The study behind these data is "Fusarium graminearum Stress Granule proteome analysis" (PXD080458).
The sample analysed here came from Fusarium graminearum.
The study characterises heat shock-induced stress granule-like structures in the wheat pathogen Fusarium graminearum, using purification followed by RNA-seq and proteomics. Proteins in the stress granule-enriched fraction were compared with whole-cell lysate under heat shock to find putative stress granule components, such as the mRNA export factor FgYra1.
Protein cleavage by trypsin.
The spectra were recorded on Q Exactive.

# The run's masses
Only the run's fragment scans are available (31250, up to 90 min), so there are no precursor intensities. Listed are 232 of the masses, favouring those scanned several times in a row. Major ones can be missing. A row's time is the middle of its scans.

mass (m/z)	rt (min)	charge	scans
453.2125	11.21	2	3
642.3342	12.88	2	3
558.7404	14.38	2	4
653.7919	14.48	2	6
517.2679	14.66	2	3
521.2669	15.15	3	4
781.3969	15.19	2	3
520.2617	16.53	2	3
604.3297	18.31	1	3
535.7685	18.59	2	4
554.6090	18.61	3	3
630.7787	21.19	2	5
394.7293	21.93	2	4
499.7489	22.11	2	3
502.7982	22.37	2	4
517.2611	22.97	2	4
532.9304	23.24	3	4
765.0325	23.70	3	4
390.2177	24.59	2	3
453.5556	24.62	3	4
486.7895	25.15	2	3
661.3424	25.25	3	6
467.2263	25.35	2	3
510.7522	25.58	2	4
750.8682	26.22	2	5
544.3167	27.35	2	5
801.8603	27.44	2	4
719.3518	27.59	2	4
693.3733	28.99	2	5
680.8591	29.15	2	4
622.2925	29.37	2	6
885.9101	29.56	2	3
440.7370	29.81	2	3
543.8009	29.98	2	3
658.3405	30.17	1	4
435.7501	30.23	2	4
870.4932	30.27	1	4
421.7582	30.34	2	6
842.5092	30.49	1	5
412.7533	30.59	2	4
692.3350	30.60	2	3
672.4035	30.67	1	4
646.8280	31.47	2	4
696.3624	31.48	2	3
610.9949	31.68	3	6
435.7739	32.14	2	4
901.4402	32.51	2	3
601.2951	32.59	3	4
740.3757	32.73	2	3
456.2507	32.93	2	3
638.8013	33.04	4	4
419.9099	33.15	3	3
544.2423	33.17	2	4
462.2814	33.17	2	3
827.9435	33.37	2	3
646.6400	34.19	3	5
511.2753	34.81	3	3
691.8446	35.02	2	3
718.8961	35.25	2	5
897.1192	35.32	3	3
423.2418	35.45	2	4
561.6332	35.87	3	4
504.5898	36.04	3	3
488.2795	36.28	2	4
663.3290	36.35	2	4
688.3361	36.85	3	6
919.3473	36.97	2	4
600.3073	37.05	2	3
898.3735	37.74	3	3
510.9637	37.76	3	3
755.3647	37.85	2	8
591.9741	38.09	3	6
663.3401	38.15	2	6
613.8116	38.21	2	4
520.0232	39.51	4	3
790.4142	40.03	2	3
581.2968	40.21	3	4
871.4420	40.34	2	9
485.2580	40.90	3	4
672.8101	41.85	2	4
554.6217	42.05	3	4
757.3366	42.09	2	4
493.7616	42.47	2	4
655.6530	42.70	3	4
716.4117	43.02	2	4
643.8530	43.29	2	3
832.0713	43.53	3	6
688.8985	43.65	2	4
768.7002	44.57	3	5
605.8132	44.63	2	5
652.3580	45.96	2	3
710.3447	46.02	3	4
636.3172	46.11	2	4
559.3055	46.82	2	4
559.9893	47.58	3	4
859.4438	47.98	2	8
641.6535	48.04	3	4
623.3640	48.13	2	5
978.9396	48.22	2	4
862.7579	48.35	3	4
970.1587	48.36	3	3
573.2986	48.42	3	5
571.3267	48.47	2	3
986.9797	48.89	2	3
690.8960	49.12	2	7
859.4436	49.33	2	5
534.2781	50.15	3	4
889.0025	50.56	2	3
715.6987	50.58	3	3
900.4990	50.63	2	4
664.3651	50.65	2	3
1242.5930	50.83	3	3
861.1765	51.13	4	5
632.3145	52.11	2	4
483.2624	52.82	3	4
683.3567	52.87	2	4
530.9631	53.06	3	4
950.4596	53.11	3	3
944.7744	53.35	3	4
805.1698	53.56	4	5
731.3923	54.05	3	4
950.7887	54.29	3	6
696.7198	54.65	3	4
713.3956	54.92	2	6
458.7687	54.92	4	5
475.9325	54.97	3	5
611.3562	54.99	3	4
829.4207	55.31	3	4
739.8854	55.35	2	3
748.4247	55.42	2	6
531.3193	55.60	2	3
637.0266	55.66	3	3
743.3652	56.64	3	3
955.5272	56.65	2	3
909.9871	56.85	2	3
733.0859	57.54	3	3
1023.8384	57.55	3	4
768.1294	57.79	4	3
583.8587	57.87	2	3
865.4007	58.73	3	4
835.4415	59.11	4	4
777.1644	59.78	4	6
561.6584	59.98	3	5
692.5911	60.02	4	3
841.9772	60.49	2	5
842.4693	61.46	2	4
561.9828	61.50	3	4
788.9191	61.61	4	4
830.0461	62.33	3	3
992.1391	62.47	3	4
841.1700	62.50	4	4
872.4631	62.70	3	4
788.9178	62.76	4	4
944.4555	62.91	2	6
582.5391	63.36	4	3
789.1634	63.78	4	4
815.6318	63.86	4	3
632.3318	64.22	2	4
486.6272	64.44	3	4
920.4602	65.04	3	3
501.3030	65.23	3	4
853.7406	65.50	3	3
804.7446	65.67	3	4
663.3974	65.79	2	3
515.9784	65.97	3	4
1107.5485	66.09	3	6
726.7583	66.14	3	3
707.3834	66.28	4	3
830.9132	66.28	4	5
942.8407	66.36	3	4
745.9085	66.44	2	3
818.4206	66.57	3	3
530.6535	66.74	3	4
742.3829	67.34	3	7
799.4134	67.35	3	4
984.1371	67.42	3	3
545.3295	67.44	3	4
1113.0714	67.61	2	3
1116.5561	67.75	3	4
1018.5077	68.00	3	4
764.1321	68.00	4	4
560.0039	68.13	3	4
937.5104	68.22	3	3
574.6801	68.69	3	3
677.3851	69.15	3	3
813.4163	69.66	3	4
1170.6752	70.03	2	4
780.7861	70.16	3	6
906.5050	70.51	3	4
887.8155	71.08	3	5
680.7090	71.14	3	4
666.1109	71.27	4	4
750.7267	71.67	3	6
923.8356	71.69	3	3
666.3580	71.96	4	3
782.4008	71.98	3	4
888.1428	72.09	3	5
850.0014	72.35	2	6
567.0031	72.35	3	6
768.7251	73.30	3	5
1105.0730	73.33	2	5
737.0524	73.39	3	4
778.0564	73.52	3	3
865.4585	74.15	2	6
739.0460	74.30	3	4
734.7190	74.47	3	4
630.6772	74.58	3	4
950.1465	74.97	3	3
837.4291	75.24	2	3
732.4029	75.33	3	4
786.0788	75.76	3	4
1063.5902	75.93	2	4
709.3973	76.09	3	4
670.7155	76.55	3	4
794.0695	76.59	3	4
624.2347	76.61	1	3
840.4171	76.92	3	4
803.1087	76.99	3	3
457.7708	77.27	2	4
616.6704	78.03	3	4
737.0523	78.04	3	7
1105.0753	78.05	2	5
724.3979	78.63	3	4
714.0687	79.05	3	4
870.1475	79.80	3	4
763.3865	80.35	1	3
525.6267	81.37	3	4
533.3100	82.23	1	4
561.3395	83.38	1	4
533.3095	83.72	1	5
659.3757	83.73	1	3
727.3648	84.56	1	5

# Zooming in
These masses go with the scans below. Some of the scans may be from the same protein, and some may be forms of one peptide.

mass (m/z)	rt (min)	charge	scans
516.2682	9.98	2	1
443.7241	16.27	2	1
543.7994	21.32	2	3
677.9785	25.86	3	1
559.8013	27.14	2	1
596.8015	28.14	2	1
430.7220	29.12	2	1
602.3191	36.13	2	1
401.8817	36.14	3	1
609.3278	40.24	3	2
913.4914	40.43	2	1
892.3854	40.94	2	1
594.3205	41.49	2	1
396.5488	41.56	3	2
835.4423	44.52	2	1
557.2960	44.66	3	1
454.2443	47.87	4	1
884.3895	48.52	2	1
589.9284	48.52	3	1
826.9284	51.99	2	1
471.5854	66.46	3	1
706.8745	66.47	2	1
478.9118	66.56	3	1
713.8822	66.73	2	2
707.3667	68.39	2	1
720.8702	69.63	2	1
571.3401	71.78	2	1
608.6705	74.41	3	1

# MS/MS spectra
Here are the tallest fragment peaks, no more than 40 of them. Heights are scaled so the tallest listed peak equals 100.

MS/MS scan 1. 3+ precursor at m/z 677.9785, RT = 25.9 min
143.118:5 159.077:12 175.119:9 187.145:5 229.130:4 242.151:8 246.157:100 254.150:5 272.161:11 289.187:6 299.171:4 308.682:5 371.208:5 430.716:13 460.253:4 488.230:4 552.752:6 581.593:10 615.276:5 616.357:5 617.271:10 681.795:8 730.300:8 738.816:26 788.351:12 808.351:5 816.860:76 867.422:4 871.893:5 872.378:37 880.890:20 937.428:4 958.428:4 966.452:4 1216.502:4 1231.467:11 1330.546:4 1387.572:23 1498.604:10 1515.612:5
Best match: TGLQGVNEEEDEDRVDAR
Probability: 99%
Lower-ranked matches: n/a
Labelled peaks: y2 at 246.157; y14^2+ at 816.860; y15-NH3^2+ at 872.378; y12^2+ at 738.816; y15^2+ at 880.890; y7^2+ at 430.716; y13^2+ at 788.351; b2 at 159.077; b3 at 272.161; y10^2+ at 617.271; y1 at 175.119; y11^2+ at 681.795; LQ internal at 242.151; y12-NH3^2+ at 730.300; y9^2+ at 552.752; y15-H2O^2+ at 871.893; y5 at 616.357; y14-NH3^2+ at 808.351; y5^2+ at 308.682; DRV internal at 371.208; b3-H2O at 254.150; GLQ internal at 299.171; y4 at 460.253; y16^2+ at 937.428; y8-NH3 at 958.428; y8^2+ at 488.230; y10-NH3 at 1216.502; y2-NH3 at 229.130

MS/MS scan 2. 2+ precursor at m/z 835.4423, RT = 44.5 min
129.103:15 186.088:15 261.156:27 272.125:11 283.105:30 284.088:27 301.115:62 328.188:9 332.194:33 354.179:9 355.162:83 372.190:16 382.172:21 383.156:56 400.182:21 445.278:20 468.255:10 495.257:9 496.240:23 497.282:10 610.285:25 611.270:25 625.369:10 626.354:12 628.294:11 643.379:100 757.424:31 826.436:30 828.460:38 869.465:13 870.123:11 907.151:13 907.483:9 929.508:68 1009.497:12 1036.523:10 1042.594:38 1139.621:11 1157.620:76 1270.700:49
Best match: QGDVLDLTANPTLANK
Probability: 99%
Lower-ranked matches: n/a
Labelled peaks: y6 at 643.379; y11 at 1157.620; y9 at 929.508; b3 at 301.115; b4-NH3 at 383.156; y12 at 1270.700; y8 at 828.460; y10 at 1042.594; y3 at 332.194; y7 at 757.424; b3-H2O at 283.105; prec-H2O^2+ at 826.436; y2 at 261.156; b3-NH3 at 284.088; b6-H2O at 610.285; b6-NH3 at 611.270; b5-NH3 at 496.240; b4-H2O at 382.172; b4 at 400.182; y4 at 445.278; a4 at 372.190; y1-H2O at 129.103; b2 at 186.088; y6-NH3 at 626.354; b10-H2O at 1009.497; b6 at 628.294; GDV internal at 272.125; y6-H2O at 625.369; b5-H2O at 495.257; DVL internal at 328.188

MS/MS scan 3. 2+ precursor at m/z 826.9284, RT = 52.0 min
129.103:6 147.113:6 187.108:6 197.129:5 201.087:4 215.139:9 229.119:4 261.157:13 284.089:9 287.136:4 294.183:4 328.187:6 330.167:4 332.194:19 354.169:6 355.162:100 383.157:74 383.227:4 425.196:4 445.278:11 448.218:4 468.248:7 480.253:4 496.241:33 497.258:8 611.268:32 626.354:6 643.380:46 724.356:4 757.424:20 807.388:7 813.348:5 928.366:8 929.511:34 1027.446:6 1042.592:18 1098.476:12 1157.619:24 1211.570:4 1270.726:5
Compared with scan 2, the neutral mass is about 17.03 Da lighter. The peaks in common include that scan's y2, y3, y4, y6, y7, y9, y10 and y11. Moved by the same mass: scan 2's b3 to 284.089, b4 to 383.157, b6 to 611.268.
Best match: [Gln->pyro-Glu]-QGDVLDLTANPTLANK
Probability: 99%
Lower-ranked matches: n/a
Labelled peaks: a4 at 355.162; b4 at 383.157; y6 at 643.380; y9 at 929.511; b5 at 496.241; b6 at 611.268; y11 at 1157.619; y7 at 757.424; y3 at 332.194; y10 at 1042.592; y2 at 261.157; y4 at 445.278; LT internal at 215.139; b3 at 284.089; a5 at 468.248; b8-H2O at 807.388; y1-H2O at 129.103; DVL internal at 328.187; y6-NH3 at 626.354; y1 at 147.113; LT-H2O internal at 197.129; LD internal at 229.119; PTLA internal at 383.227; DLT internal at 330.167; TAN internal at 287.136; b7 at 724.356

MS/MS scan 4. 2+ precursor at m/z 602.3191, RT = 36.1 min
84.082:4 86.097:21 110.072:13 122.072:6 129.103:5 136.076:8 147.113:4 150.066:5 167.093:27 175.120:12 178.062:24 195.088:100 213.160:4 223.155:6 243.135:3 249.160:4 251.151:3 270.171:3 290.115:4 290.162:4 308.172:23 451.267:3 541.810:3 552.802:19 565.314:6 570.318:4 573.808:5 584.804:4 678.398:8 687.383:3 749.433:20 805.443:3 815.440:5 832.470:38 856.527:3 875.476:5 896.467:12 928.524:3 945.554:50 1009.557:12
Best match: GHLM[Oxidation]ALNYLR
Probability: 99%
Lower-ranked matches: n/a
Labelled peaks: b2 at 195.088; y8-CH4SO at 945.554; y7-CH4SO at 832.470; a2 at 167.093; b3 at 308.172; imm(L/I) at 86.097; y6 at 749.433; imm(H) at 110.072; y1 at 175.120; y8 at 1009.557; y7 at 896.467; imm(Y) at 136.076; y5 at 678.398; y4 at 565.314; HL-CO internal at 223.155; y9^2+ at 573.808; b3-H2O at 290.162; prec-CH4SO^2+ at 570.318; y3 at 451.267; HL internal at 251.151; y9-CH4SO^2+ at 541.810

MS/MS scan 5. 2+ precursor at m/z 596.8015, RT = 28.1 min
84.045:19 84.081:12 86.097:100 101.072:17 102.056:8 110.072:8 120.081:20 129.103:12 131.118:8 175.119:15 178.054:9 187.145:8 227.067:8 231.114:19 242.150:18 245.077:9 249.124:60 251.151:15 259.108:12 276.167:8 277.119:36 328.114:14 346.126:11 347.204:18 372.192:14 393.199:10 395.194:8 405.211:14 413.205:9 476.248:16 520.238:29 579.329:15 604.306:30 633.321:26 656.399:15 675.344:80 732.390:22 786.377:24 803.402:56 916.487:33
Best match: EFLQAQEATR
Probability: 99%
Lower-ranked matches: n/a
Labelled peaks: imm(L/I) at 86.097; y6 at 675.344; a2 at 249.124; y7 at 803.402; b2 at 277.119; y8 at 916.487; y5 at 604.306; y7-NH3 at 786.377; imm(F) at 120.081; imm(E-H2O) at 84.045; y3 at 347.204; LQ internal at 242.150; imm(Q) at 101.072; y4 at 476.248; y1 at 175.119; b3-H2O at 372.192; b2-H2O at 259.108; y7-H2O^2+ at 393.199; a1 at 102.056; y2 at 276.167

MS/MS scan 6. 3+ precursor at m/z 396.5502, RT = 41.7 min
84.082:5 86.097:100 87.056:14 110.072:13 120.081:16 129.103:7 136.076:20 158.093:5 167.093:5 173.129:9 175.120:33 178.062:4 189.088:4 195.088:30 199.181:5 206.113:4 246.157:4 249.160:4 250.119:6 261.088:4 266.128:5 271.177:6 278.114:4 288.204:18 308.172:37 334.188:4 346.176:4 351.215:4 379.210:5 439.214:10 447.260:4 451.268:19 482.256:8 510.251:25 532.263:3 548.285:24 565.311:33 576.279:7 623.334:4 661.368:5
Compared with scan 4, this peptide measures about 15.99 Da lighter. Shared peaks include that scan's b2, b3, y1, y3 and y4.
Best match: GHLMALNYLR
Probability: 99%
Lower-ranked matches: n/a
Labelled peaks: imm(L/I) at 86.097; b3 at 308.172; y4 at 565.311; y1 at 175.120; b2 at 195.088; b5 at 510.251; y4-NH3 at 548.285; imm(Y) at 136.076; y3 at 451.268; y2 at 288.204; imm(N) at 87.056; imm(H) at 110.072; b4 at 439.214; a5 at 482.256; NY-CO internal at 250.119; y2-NH3 at 271.177; y1-NH3 at 158.093; y5-NH3 at 661.368; a2 at 167.093; b6 at 623.334; NY internal at 278.114

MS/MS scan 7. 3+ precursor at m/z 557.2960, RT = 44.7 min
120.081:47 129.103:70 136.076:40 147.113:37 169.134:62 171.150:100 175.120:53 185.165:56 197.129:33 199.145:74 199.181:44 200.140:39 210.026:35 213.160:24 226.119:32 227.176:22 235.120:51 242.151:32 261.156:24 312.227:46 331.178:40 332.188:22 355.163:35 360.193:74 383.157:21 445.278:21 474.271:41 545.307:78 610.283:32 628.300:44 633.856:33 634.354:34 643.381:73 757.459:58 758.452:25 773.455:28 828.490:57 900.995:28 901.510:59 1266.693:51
The same neutral mass as scan 2, in a different charge state and at about the same time. The peaks in common include scan 2's b6, y2, y4 and y6.
Best match: QGDVLDLTANPTLANK
Probability: 90%
Lower-ranked matches: n/a
Labelled peaks: y6 at 643.381; y1-H2O at 129.103; b6 at 628.300; y1 at 147.113; b6-H2O at 610.283; y2 at 261.156; y4 at 445.278; b4-NH3 at 383.157

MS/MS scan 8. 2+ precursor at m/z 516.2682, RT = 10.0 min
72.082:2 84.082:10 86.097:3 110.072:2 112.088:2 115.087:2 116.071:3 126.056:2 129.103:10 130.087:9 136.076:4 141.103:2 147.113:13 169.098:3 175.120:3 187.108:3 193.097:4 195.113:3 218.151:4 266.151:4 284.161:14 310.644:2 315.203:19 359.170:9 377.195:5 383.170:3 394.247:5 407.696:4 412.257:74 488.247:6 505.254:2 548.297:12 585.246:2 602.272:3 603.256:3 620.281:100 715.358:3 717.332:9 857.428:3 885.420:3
Best match: GYRQDPPAK
Probability: 99%
Lower-ranked matches: n/a
Labelled peaks: b5 at 620.281; y4 at 412.257; y3 at 315.203; y1 at 147.113; y1-H2O at 129.103; imm(K-NH3) at 84.082; y1-NH3 at 130.087; b6 at 717.332; b6^2+ at 359.170; b3 at 377.195; y4-H2O at 394.247; b7^2+ at 407.696; PPA internal at 266.151; imm(Y) at 136.076; y2 at 218.151; a2 at 193.097; b5-H2O at 602.272; a8 at 857.428; b5-NH3 at 603.256; PP internal at 195.113; PA internal at 169.098; b8 at 885.420; PA-CO internal at 141.103; imm(R-NH3) at 112.088; b5^2+ at 310.644; b4 at 505.254

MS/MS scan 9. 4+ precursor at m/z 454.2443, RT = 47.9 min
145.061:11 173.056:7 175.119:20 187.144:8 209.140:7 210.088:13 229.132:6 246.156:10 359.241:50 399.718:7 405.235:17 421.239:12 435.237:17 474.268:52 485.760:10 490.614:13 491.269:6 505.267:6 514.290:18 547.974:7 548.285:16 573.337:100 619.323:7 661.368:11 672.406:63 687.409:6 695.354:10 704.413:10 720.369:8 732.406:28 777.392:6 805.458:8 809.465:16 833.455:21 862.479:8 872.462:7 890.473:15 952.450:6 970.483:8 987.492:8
Best match: DGTAIRDYIHVVDLAR
Probability: 99%
Lower-ranked matches: n/a
Labelled peaks: y5 at 573.337; y6 at 672.406; y4 at 474.268; y3 at 359.241; y1 at 175.119; y13^3+ at 514.290; y7^2+ at 405.235; y7 at 809.465; IRDY internal at 548.285; y12^3+ at 490.614; a2 at 145.061; y2 at 246.156; b9-H2O at 987.492; b2 at 173.056; y14^3+ at 547.974; y2-NH3 at 229.132

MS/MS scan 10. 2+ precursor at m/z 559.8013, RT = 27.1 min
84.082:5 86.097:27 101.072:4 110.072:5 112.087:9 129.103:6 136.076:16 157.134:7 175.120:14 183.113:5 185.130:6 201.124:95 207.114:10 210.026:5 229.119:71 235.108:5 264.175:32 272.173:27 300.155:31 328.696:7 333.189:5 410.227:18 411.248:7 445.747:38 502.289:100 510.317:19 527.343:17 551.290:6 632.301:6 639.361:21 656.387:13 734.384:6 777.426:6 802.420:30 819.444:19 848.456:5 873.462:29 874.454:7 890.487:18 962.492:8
Best match: DLAYEVRPR
Probability: 99%
Lower-ranked matches: n/a
Labelled peaks: y8^2+ at 502.289; a2 at 201.124; b2 at 229.119; y7^2+ at 445.747; y4^2+ at 264.175; b3 at 300.155; y6-NH3 at 802.420; y7-NH3 at 873.462; y2 at 272.173; imm(L/I) at 86.097; y5-NH3 at 639.361; y6 at 819.444; y4-NH3 at 510.317; y6^2+ at 410.227; y7 at 890.487; y4 at 527.343; imm(Y) at 136.076; y1 at 175.120; y5 at 656.387; AY-CO internal at 207.114; imm(R-NH3) at 112.087; y5^2+ at 328.696; y3-NH3 at 411.248; LA-CO internal at 157.134; prec-NH3^2+ at 551.290; LA internal at 185.130; AY internal at 235.108

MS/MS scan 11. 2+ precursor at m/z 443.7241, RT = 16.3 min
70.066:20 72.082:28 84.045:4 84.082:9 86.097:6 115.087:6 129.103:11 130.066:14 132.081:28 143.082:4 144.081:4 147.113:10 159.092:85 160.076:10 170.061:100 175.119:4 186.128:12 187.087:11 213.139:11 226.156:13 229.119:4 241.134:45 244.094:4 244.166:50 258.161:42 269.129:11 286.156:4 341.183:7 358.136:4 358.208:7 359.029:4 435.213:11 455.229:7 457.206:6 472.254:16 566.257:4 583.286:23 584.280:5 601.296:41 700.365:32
Best match: WVENNPK
Probability: 99%
Lower-ranked matches: n/a
Labelled peaks: imm(W) at 159.092; y2 at 244.166; a2 at 258.161; y5 at 601.296; y6 at 700.365; imm(V) at 72.082; y5-H2O at 583.286; imm(P) at 70.066; y4 at 472.254; y2-H2O at 226.156; y1-H2O at 129.103; prec-NH3^2+ at 435.213; y1 at 147.113; imm(K-NH3) at 84.082; y3 at 358.208; y4-NH3 at 455.229; y3-NH3 at 341.183; VENN internal at 457.206; VE internal at 229.119; b2 at 286.156; ENN internal at 358.136; imm(E-H2O) at 84.045; EN internal at 244.094

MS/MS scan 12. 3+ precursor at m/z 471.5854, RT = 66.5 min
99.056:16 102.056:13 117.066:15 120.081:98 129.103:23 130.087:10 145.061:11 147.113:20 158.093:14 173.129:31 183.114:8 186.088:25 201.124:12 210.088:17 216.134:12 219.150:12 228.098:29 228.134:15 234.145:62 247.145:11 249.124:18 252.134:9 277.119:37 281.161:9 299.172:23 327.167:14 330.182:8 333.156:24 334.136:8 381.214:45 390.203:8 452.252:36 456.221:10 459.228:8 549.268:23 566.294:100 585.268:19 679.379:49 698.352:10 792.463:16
Best match: GSTVFEIINAFSK
Probability: 99%
Lower-ranked matches: n/a
Labelled peaks: y5 at 566.294; imm(F) at 120.081; y2 at 234.145; y6 at 679.379; y3 at 381.214; FE internal at 277.119; y4 at 452.252; TV-CO internal at 173.129; b3-H2O at 228.098; NA internal at 186.088; NAF internal at 333.156; y5-NH3 at 549.268; y1-H2O at 129.103; INA internal at 299.172; y1 at 147.113; FE-CO internal at 249.124; y7 at 792.463; IN internal at 228.134; a2 at 117.066; b4-H2O at 327.167; NA-CO internal at 158.093; imm(E) at 102.056; TV internal at 201.124; y2-H2O at 216.134; VF-CO internal at 219.150; b2 at 145.061; VF internal at 247.145; y1-NH3 at 130.087; FEI internal at 390.203; TV-H2O internal at 183.114

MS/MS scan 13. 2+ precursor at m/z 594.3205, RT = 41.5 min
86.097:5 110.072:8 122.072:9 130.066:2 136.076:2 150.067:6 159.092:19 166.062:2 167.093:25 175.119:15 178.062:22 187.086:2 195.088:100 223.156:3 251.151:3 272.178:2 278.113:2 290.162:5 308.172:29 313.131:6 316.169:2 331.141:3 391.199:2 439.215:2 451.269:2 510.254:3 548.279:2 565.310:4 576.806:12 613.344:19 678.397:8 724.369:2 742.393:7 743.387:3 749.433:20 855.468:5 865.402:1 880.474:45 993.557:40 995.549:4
Same neutral mass as scan 6, in a different charge state and at about the same time. Shared peaks include that scan's b2, b3, b4, b5, y1, y3 and y4.
Best match: GHLMALNYLR
Probability: 99%
Lower-ranked matches: n/a
Labelled peaks: b2 at 195.088; y7 at 880.474; y8 at 993.557; b3 at 308.172; a2 at 167.093; y6 at 749.433; y1 at 175.119; imm(H) at 110.072; y5 at 678.397; b3-H2O at 290.162; imm(L/I) at 86.097; y4 at 565.310; HL internal at 251.151; HL-CO internal at 223.156; b5 at 510.254; imm(Y) at 136.076; y3 at 451.269; LNY internal at 391.199; b4 at 439.215; NY internal at 278.113; LMA internal at 316.169; y4-NH3 at 548.279

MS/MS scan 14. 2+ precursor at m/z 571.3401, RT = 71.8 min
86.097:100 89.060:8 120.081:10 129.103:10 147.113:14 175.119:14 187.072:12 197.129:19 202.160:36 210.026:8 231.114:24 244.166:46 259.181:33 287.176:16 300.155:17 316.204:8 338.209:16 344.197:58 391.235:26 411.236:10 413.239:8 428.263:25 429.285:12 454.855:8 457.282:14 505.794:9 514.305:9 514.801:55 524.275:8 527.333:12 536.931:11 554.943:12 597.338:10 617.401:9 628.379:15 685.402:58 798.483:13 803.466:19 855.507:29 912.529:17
Best match: no peptide assigned

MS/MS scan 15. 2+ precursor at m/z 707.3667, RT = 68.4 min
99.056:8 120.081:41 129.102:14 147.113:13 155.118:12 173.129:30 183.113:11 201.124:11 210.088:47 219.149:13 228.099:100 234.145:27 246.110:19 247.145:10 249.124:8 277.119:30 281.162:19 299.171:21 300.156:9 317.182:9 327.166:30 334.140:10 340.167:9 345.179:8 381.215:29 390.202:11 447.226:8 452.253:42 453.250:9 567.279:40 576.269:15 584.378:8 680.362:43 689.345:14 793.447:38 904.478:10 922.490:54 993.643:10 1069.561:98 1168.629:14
Compared with scan 12, the neutral mass is about 0.98 Da heavier. Shared peaks include scan 12's y1, y2, y3 and y4. Shifted by that mass: that scan's y5 to 567.279, y6 to 680.362, y7 to 793.447.
Best match: GSTVFEIIN[Deamidated]AFSK
Probability: 99%
Lower-ranked matches: n/a
Labelled peaks: b3-H2O at 228.099; y9 at 1069.561; y8 at 922.490; y6 at 680.362; y4 at 452.253; imm(F) at 120.081; y5 at 567.279; y7 at 793.447; TV-CO internal at 173.129; b4-H2O at 327.166; FE internal at 277.119; y3 at 381.215; y2 at 234.145; b3 at 246.110; y10 at 1168.629; y1-H2O at 129.102; y1 at 147.113; VF-CO internal at 219.149; FEI internal at 390.202; TV-H2O internal at 183.113; TV internal at 201.124; VF internal at 247.145; y8-H2O at 904.478; N[Deamidated]AF internal at 334.140; a4 at 317.182; IN[Deamidated]A internal at 300.156; b4 at 345.179; IN[Deamidated]AF internal at 447.226; FE-CO internal at 249.124

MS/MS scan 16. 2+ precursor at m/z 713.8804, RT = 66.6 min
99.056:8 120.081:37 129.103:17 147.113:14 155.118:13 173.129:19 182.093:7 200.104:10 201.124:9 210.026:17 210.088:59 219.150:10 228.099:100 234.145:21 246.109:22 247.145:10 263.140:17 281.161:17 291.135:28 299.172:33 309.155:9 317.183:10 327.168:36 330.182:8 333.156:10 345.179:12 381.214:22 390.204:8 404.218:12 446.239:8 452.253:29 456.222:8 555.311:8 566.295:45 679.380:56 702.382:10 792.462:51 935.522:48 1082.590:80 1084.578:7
Compared with scan 12, this peptide measures about 14.01 Da heavier. Recurring here: that scan's y1, y2, y3, y4, y5, y6 and y7.
Best match: GSTVFE[Methyl]IINAFSK
Probability: 90%
Lower-ranked matches: n/a
Labelled peaks: b3-H2O at 228.099; y9 at 1082.590; y6 at 679.380; y7 at 792.462; y8 at 935.522; y5 at 566.295; imm(F) at 120.081; b4-H2O at 327.168; INA internal at 299.172; y4 at 452.253; FE[Methyl] internal at 291.135; b3 at 246.109; y3 at 381.214; y2 at 234.145; TV-CO internal at 173.129; FE[Methyl]-CO internal at 263.140; y1-H2O at 129.103; y1 at 147.113; FE[Methyl]I internal at 404.218; b4 at 345.179; VF-CO internal at 219.150; NAF internal at 333.156; a4 at 317.183; VF internal at 247.145; TV internal at 201.124; INAF internal at 446.239; VFE[Methyl] internal at 390.204

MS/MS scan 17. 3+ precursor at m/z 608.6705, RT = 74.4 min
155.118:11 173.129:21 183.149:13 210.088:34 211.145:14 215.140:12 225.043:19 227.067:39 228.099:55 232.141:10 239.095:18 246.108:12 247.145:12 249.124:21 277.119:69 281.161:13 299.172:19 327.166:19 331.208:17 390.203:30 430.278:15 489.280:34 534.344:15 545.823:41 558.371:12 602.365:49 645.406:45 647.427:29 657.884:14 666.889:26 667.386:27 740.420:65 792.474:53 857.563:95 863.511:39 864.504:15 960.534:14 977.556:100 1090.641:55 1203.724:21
Relative to scan 12, the neutral mass is about 411.26 Da heavier. Shifted by that mass: that scan's y1 to 558.371 (y5 here), y2 to 645.406 (y6 here), y3 to 792.474 (y7 here), y4 to 863.511 (y8 here), y5 to 977.556 (y9 here).
Best match: GSTVFEIINAFSKVVGR
Probability: 99%
Lower-ranked matches: n/a
Labelled peaks: y9 at 977.556; FE internal at 277.119; y13^2+ at 740.420; b3-H2O at 228.099; y10 at 1090.641; y7 at 792.474; y11^2+ at 602.365; y6 at 645.406; y10^2+ at 545.823; y8 at 863.511; y9^2+ at 489.280; FEI internal at 390.203; y12^2+ M+1 at 667.386; y12^2+ at 666.889; y11 at 1203.724; FE-CO internal at 249.124; b4-H2O at 327.166; INA internal at 299.172; y3 at 331.208; y4 at 430.278; y9-NH3 at 960.534; y12-H2O^2+ at 657.884; y5 at 558.371; VF internal at 247.145; b3 at 246.108; y2 at 232.141

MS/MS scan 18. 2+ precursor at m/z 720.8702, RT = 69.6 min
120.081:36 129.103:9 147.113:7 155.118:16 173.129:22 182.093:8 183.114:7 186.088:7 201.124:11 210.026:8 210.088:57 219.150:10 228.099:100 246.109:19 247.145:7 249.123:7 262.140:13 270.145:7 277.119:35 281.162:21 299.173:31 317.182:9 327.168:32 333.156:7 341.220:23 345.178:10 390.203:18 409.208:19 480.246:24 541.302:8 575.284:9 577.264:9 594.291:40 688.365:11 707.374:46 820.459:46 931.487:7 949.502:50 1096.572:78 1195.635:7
Relative to scan 12, this peptide measures about 27.99 Da heavier. Recurring here: scan 12's y1. Moved by the same mass: scan 12's y2 to 262.140, y3 to 409.208, y4 to 480.246, y5 to 594.291, y6 to 707.374.
Best match: GSTVFEIINAFS[Formyl]K
Probability: 90%
Lower-ranked matches: n/a
Labelled peaks: b3-H2O at 228.099; y9 at 1096.572; y8 at 949.502; y7 at 820.459; y6 at 707.374; y5 at 594.291; imm(F) at 120.081; FE internal at 277.119; b4-H2O at 327.168; INA internal at 299.173; y4 at 480.246; IIN internal at 341.220; TV-CO internal at 173.129; b3 at 246.109; y3 at 409.208; FEI internal at 390.203; y2 at 262.140; TV internal at 201.124; b4 at 345.178; VF-CO internal at 219.150; y1-H2O at 129.103; a4 at 317.182; y5-NH3 at 577.264; NA internal at 186.088; FE-CO internal at 249.123; y1 at 147.113; NAF internal at 333.156; VF internal at 247.145; TV-H2O internal at 183.114; y8-H2O at 931.487; y10 at 1195.635

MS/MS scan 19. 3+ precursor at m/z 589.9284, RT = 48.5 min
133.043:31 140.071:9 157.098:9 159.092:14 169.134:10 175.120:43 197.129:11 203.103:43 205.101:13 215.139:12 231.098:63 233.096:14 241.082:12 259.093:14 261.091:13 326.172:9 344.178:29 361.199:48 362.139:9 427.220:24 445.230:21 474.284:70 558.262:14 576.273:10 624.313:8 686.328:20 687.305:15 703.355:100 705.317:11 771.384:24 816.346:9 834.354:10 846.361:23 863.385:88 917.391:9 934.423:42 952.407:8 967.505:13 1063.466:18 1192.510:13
Best match: TELTMEEAC[Carbamidomethyl]NDLWR
Probability: 99%
Lower-ranked matches: n/a
Labelled peaks: y5 at 703.355; y6 at 863.385; y3 at 474.284; b2 at 231.098; y2 at 361.199; a2 at 203.103; y1 at 175.120; y7 at 934.423; imm(C(cam)) at 133.043; b4-H2O at 427.220; y6-NH3 at 846.361; b4 at 445.230; y5-NH3 at 686.328; y8 at 1063.466; b6-H2O at 687.305; TM internal at 233.096; imm(W) at 159.092; EE internal at 259.093; b5-H2O at 558.262; ME internal at 261.091; y9 at 1192.510; TM-CO internal at 205.101; LT internal at 215.139; EE-H2O internal at 241.082; LT-H2O internal at 197.129; b6 at 705.317; b7 at 834.354; b5 at 576.273; TME internal at 362.139; y7-NH3 at 917.391; b3-H2O at 326.172; b7-H2O at 816.346

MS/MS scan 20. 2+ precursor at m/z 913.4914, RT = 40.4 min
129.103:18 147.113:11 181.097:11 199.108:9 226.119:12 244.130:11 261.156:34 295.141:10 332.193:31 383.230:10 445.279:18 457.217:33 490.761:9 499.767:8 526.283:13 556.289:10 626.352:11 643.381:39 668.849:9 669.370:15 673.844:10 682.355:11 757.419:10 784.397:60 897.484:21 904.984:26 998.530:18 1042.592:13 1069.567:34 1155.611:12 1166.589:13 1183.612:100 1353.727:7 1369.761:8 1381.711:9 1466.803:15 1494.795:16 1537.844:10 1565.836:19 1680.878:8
Relative to scan 2, the neutral mass is about 156.10 Da heavier. Shared peaks include that scan's y2, y3, y4, y6, y7 and y10. Shifted by that mass: that scan's b3 to 457.217 (b4 here), b4 to 556.289 (b5 here), b6 to 784.397 (b7 here).
Best match: RQGDVLDLTANPTLANK
Probability: 99%
Lower-ranked matches: n/a
Labelled peaks: b11 at 1183.612; b7 at 784.397; y6 at 643.381; b10 at 1069.567; y2 at 261.156; b4 at 457.217; y3 at 332.193; prec-NH3^2+ at 904.984; b8 at 897.484; b15 at 1565.836; y1-H2O at 129.103; b9 at 998.530; y4 at 445.279; b14 at 1494.795; b6 at 669.370; a14 at 1466.803; b10-H2O^2+ at 526.283; y10 at 1042.592; b11-NH3 at 1166.589; a11 at 1155.611; b13-H2O^2+ at 682.355; y1 at 147.113; y6-NH3 at 626.352; PT-H2O internal at 181.097; y2-NH3 at 244.130; y7 at 757.419; a15 at 1537.844; PTLA internal at 383.230; b5 at 556.289; b9-H2O^2+ at 490.761; PT internal at 199.108; b13 at 1381.711; y13 at 1369.761; b9^2+ at 499.767

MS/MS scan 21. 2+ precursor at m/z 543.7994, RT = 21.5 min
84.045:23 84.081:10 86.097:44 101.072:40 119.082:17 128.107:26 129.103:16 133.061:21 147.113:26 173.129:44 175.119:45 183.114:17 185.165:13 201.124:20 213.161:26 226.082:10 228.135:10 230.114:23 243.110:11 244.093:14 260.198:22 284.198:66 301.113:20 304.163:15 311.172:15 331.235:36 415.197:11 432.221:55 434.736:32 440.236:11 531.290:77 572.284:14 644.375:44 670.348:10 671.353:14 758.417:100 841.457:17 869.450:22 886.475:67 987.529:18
Best match: VTQNLVQER
Probability: 99%
Lower-ranked matches: n/a
Labelled peaks: y6 at 758.417; y4 at 531.290; y7 at 886.475; y3 at 432.221; y1 at 175.119; y5 at 644.375; a2 at 173.129; imm(L/I) at 86.097; imm(Q) at 101.072; y7-H2O^2+ at 434.736; LV internal at 213.161; imm(E-H2O) at 84.045; TQ internal at 230.114; y7-NH3 at 869.450; b2 at 201.124; y8 at 987.529; b2-H2O at 183.114; b3-H2O at 311.172; y2 at 304.163; LV-CO internal at 185.165; QN internal at 243.110; y3-NH3 at 415.197; NL internal at 228.135

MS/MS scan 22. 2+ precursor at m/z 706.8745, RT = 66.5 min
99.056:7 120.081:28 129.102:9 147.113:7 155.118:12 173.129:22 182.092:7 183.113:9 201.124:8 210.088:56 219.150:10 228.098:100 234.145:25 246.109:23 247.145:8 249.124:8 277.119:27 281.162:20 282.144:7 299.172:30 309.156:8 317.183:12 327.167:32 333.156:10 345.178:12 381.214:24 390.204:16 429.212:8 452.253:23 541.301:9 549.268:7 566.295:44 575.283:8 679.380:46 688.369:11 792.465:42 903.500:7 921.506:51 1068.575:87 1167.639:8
The same neutral mass as scan 12, at another charge and at about the same time. Recurring here: scan 12's y1, y2, y3, y4, y5, y6 and y7.
Best match: GSTVFEIINAFSK
Probability: 99%
Lower-ranked matches: n/a
Labelled peaks: b3-H2O at 228.098; y9 at 1068.575; y8 at 921.506; y6 at 679.380; y5 at 566.295; y7 at 792.465; b4-H2O at 327.167; INA internal at 299.172; imm(F) at 120.081; FE internal at 277.119; y2 at 234.145; y3 at 381.214; y4 at 452.253; b3 at 246.109; TV-CO internal at 173.129; FEI internal at 390.204; b4 at 345.178; a4 at 317.183; VF-CO internal at 219.150; NAF internal at 333.156; y1-H2O at 129.102; TV-H2O internal at 183.113; VF internal at 247.145; y10 at 1167.639; TV internal at 201.124; FE-CO internal at 249.124; y5-NH3 at 549.268; y1 at 147.113; y8-H2O at 903.500

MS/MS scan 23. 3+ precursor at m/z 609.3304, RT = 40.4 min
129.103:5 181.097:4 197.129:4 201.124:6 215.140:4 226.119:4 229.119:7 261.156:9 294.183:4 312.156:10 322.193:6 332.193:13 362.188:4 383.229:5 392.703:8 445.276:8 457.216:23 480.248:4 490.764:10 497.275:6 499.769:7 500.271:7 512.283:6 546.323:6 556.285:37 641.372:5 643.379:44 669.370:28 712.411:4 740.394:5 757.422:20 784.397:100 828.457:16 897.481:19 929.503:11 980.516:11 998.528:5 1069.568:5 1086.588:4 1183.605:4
The same neutral mass as scan 20, in a different charge state and at about the same time. Shared peaks include scan 20's b9^2+, b10, b11, y2, y3, y4, y6 and y7.
Best match: RQGDVLDLTANPTLANK
Probability: 99%
Lower-ranked matches: n/a
Labelled peaks: b7 at 784.397; y6 at 643.379; b5 at 556.285; b6 at 669.370; b4 at 457.216; y7 at 757.422; b8 at 897.481; y8 at 828.457; y3 at 332.193; y9 at 929.503; b9-H2O at 980.516; b9-H2O^2+ at 490.764; y2 at 261.156; y4 at 445.276; b7^2+ at 392.703; b9^2+ M+1 at 500.271; LD internal at 229.119; b9^2+ at 499.769; y6^2+ at 322.193; y5 at 546.323; LD-CO internal at 201.124; PTLAN internal at 497.275; b9 at 998.528; a6 at 641.372; y7-NH3 at 740.394; y1-H2O at 129.103; b10 at 1069.568; PTLA internal at 383.229; LT internal at 215.140; LT-H2O internal at 197.129; b11 at 1183.605

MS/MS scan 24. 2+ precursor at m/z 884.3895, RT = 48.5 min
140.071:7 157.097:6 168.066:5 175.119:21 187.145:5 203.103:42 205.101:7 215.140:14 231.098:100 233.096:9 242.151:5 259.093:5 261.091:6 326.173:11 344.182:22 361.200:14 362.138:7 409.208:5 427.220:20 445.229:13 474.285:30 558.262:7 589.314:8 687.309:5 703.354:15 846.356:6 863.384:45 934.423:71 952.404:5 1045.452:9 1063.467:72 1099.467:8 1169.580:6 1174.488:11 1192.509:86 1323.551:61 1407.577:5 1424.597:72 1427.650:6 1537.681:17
The same neutral mass as scan 19, at another charge and at about the same time. The peaks in common include scan 19's y1, y2, y3, y5, y6, y7, y8 and y9.
Best match: TELTMEEAC[Carbamidomethyl]NDLWR
Probability: 99%
Lower-ranked matches: n/a
Labelled peaks: b2 at 231.098; y9 at 1192.509; y8 at 1063.467; y11 at 1424.597; y7 at 934.423; y10 at 1323.551; y6 at 863.384; a2 at 203.103; y3 at 474.285; b3 at 344.182; y1 at 175.119; b4-H2O at 427.220; y12 at 1537.681; y5 at 703.354; y2 at 361.200; LT internal at 215.140; b4 at 445.229; b3-H2O at 326.173; y9-H2O at 1174.488; TM internal at 233.096; y8-H2O at 1045.452; y4 at 589.314; TME internal at 362.138; b5-H2O at 558.262; TM-CO internal at 205.101; ME internal at 261.091; y6-NH3 at 846.356; b12 at 1407.577; EE internal at 259.093; b6-H2O at 687.309; LT-CO internal at 187.145

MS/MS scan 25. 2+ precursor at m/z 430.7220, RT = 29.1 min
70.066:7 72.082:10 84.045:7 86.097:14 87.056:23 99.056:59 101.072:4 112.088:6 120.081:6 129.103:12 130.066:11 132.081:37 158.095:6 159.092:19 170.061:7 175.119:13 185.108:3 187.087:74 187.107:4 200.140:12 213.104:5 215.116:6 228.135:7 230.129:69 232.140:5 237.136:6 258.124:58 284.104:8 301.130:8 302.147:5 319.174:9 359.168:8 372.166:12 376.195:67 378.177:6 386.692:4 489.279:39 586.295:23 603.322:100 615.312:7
Best match: AWNLGSGR
Probability: 99%
Lower-ranked matches: n/a
Labelled peaks: y6 at 603.322; a2 at 230.129; y4 at 376.195; b2 at 258.124; y5 at 489.279; y6-NH3 at 586.295; imm(N) at 87.056; imm(W) at 159.092; imm(L/I) at 86.097; y1 at 175.119; b3 at 372.166; NL-CO internal at 200.140; y3 at 319.174; y4-NH3 at 359.168; WN internal at 301.130; NL internal at 228.135; y1-NH3 at 158.095; imm(R-NH3) at 112.088; y2-NH3 at 215.116; y2 at 232.140; y3-NH3 at 302.147; y7-NH3^2+ at 386.692

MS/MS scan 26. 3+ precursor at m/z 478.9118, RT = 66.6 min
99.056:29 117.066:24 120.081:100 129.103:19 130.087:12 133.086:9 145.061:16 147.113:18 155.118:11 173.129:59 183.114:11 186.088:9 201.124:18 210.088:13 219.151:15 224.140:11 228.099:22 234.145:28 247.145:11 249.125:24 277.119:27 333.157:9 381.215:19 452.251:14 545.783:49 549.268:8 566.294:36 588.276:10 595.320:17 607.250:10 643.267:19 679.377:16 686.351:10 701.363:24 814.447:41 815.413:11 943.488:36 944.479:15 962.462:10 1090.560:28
Against scan 22, the neutral mass is about 21.98 Da heavier. Shared peaks include scan 22's y1, y2, y3, y4, y5 and y6. Moved by the same mass: that scan's y8 to 943.488, y9 to 1090.560.
Best match: GSTVFEIINAFSK, carrying a sodium ion in place of a proton (+21.982 Da) at an undetermined site
Probability: 90%
Lower-ranked matches: n/a
Labelled peaks: imm(F) at 120.081; TV-CO internal at 173.129; y9^2+ at 545.783; y8 at 943.488; y5 at 566.294; y9 at 1090.560; y2 at 234.145; a2 at 117.066; b3-H2O at 228.099; y3 at 381.215; b6 at 643.267; y1-H2O at 129.103; y1 at 147.113; TV internal at 201.124; y10^2+ at 595.320; y6 at 679.377; b2 at 145.061; VF-CO internal at 219.151; y4 at 452.251; y1-NH3 at 130.087; TV-H2O internal at 183.114; VF internal at 247.145; NA internal at 186.088; NAF internal at 333.157; y5-NH3 at 549.268

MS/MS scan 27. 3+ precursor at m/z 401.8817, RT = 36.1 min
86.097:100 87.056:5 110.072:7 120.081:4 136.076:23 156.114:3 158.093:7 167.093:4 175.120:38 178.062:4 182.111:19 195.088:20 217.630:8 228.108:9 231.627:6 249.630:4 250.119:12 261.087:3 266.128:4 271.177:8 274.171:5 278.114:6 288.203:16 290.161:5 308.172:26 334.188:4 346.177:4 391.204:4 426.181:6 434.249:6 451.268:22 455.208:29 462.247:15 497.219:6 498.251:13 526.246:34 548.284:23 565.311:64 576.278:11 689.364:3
Same neutral mass as scan 4, in a different charge state and at about the same time. Shared peaks include that scan's b2, b3, y1, y3 and y4.
Best match: GHLM[Oxidation]ALNYLR
Probability: 99%
Lower-ranked matches: n/a
Labelled peaks: imm(L/I) at 86.097; y4 at 565.311; y1 at 175.120; b5 at 526.246; b4 at 455.208; b3 at 308.172; y4-NH3 at 548.284; imm(Y) at 136.076; y3 at 451.268; b2 at 195.088; y2 at 288.203; b5-CH4SO at 462.247; a5 at 498.251; NY-CO internal at 250.119; b4^2+ at 228.108; y2-NH3 at 271.177; imm(H) at 110.072; y1-NH3 at 158.093; NY internal at 278.114; imm(N) at 87.056; b3-H2O at 290.161; a2 at 167.093

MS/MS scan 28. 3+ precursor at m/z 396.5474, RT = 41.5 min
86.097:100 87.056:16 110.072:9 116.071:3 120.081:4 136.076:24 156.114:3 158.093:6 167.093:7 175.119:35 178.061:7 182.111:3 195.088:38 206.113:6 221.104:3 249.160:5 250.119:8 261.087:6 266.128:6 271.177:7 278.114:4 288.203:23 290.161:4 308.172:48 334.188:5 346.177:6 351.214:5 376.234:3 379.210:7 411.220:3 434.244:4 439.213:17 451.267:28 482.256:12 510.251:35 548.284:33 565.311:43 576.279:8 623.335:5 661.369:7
Same neutral mass as scan 13, at another charge and at about the same time. The peaks in common include scan 13's b2, b3, b4, b5, y1, y3 and y4.
Best match: GHLMALNYLR
Probability: 90%
Lower-ranked matches: n/a
Labelled peaks: imm(L/I) at 86.097; b3 at 308.172; y4 at 565.311; b2 at 195.088; b5 at 510.251; y1 at 175.119; y4-NH3 at 548.284; y3 at 451.267; imm(Y) at 136.076; y2 at 288.203; b4 at 439.213; imm(N) at 87.056; a5 at 482.256; imm(H) at 110.072; NY-CO internal at 250.119; y2-NH3 at 271.177; a2 at 167.093; y5-NH3 at 661.369; y1-NH3 at 158.093; b6 at 623.335; b3-H2O at 290.161; NY internal at 278.114; y3-NH3 at 434.244; a4 at 411.220

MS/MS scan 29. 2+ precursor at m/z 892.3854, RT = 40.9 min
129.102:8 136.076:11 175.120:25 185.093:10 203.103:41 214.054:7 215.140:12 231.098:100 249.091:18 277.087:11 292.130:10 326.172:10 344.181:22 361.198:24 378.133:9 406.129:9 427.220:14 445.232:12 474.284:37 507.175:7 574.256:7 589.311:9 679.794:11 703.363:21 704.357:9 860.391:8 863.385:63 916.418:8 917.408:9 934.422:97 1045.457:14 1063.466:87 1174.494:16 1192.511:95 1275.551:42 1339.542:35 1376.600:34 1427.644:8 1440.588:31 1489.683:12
Compared with scan 24, the neutral mass is about 15.99 Da heavier. The peaks in common include scan 24's y1, y2, y3, y4, y6, y7, y8 and y9. Moved by the same mass: scan 24's y10 to 1339.542, y11 to 1440.588.
Best match: TELTM[Oxidation]EEAC[Carbamidomethyl]NDLWR
Probability: 99%
Lower-ranked matches: n/a
Labelled peaks: b2 at 231.098; y7 at 934.422; y9 at 1192.511; y8 at 1063.466; y6 at 863.385; y10-CH4SO at 1275.551; a2 at 203.103; y3 at 474.284; y10 at 1339.542; y11-CH4SO at 1376.600; y11 at 1440.588; y1 at 175.120; y2 at 361.198; b3 at 344.181; TM[Oxidation] internal at 249.091; y9-H2O at 1174.494; y8-H2O at 1045.457; b4-H2O at 427.220; b4 at 445.232; LT internal at 215.140; y12-CH4SO at 1489.683; M[Oxidation]E internal at 277.087; b3-H2O at 326.172; TM[Oxidation]E internal at 378.133; y4 at 589.311; M[Oxidation]EE internal at 406.129; y7-H2O at 916.418; prec-CH4SO^2+ at 860.391; TM[Oxidation]EE internal at 507.175; b5-H2O at 574.256

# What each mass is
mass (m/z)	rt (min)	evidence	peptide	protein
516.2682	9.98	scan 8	GYRQDPPAK	UDP-glucose 4-epimerase (A0A4E9EA64)
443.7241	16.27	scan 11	WVENNPK	UDP-glucose 4-epimerase (A0A4E9EA64)
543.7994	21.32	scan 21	VTQNLVQER	Vacuolar protein sorting-associated protein 17 (A0A2H3FCN6)
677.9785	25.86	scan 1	TGLQGVNEEEDEDRVDAR	Vacuolar protein sorting-associated protein 17 (A0A2H3FCN6)
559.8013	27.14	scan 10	DLAYEVRPR	UDP-glucose 4-epimerase (A0A4E9EA64)
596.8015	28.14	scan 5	EFLQAQEATR	Vacuolar protein sorting-associated protein 17 (A0A2H3FCN6)
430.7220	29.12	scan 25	AWNLGSGR	UDP-glucose 4-epimerase (A0A4E9EA64)
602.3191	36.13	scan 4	GHLM[Oxidation]ALNYLR	UDP-glucose 4-epimerase (A0A4E9EA64)
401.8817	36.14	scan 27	GHLM[Oxidation]ALNYLR	UDP-glucose 4-epimerase (A0A4E9EA64)
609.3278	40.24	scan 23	RQGDVLDLTANPTLANK	UDP-glucose 4-epimerase (A0A4E9EA64)
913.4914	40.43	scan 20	RQGDVLDLTANPTLANK	UDP-glucose 4-epimerase (A0A4E9EA64)
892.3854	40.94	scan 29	TELTM[Oxidation]EEAC[Carbamidomethyl]NDLWR	UDP-glucose 4-epimerase (A0A4E9EA64)
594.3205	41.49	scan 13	GHLMALNYLR	UDP-glucose 4-epimerase (A0A4E9EA64)
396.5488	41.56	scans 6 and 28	GHLMALNYLR	UDP-glucose 4-epimerase (A0A4E9EA64)
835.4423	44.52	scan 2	QGDVLDLTANPTLANK	UDP-glucose 4-epimerase (A0A4E9EA64)
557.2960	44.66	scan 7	QGDVLDLTANPTLANK	UDP-glucose 4-epimerase (A0A4E9EA64)
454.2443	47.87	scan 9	DGTAIRDYIHVVDLAR	UDP-glucose 4-epimerase (A0A4E9EA64)
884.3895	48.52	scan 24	TELTMEEAC[Carbamidomethyl]NDLWR	UDP-glucose 4-epimerase (A0A4E9EA64)
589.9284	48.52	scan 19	TELTMEEAC[Carbamidomethyl]NDLWR	UDP-glucose 4-epimerase (A0A4E9EA64)
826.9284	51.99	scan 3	[Gln->pyro-Glu]-QGDVLDLTANPTLANK	UDP-glucose 4-epimerase (A0A4E9EA64)
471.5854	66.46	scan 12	GSTVFEIINAFSK	UDP-glucose 4-epimerase (A0A4E9EA64)
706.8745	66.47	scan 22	GSTVFEIINAFSK	UDP-glucose 4-epimerase (A0A4E9EA64)
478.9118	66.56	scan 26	GSTVFEIINAFSK with a sodium ion in place of a proton (+21.982 Da); the site is not settled	UDP-glucose 4-epimerase (A0A4E9EA64)
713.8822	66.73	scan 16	GSTVFE[Methyl]IINAFSK	UDP-glucose 4-epimerase (A0A4E9EA64)
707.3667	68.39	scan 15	GSTVFEIIN[Deamidated]AFSK	UDP-glucose 4-epimerase (A0A4E9EA64)
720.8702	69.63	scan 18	GSTVFEIINAFS[Formyl]K	UDP-glucose 4-epimerase (A0A4E9EA64)
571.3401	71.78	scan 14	unlabelled	-
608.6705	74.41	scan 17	GSTVFEIINAFSKVVGR	UDP-glucose 4-epimerase (A0A4E9EA64)

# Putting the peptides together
- Scans 1, 5 and 21: 3 peptides of Vacuolar protein sorting-associated protein 17 (FUG_LOCUS187885, A0A2H3FCN6, Gibberella zeae). These scans cover residues 401-410, 454-462 and 582-599 of its 610 residues.
- Scans 2, 3, 4, 6, 7, 8, 9, 10, 11, 12, 13, 15, 16, 17, 18, 19, 20, 22, 23, 24, 25, 26, 27, 28 and 29: 11 peptides of UDP-glucose 4-epimerase (FUG_LOCUS18752, A0A4E9EA64, Gibberella zeae). These scans cover residues 249-274, 282-332 and 338-367 of its 377 residues.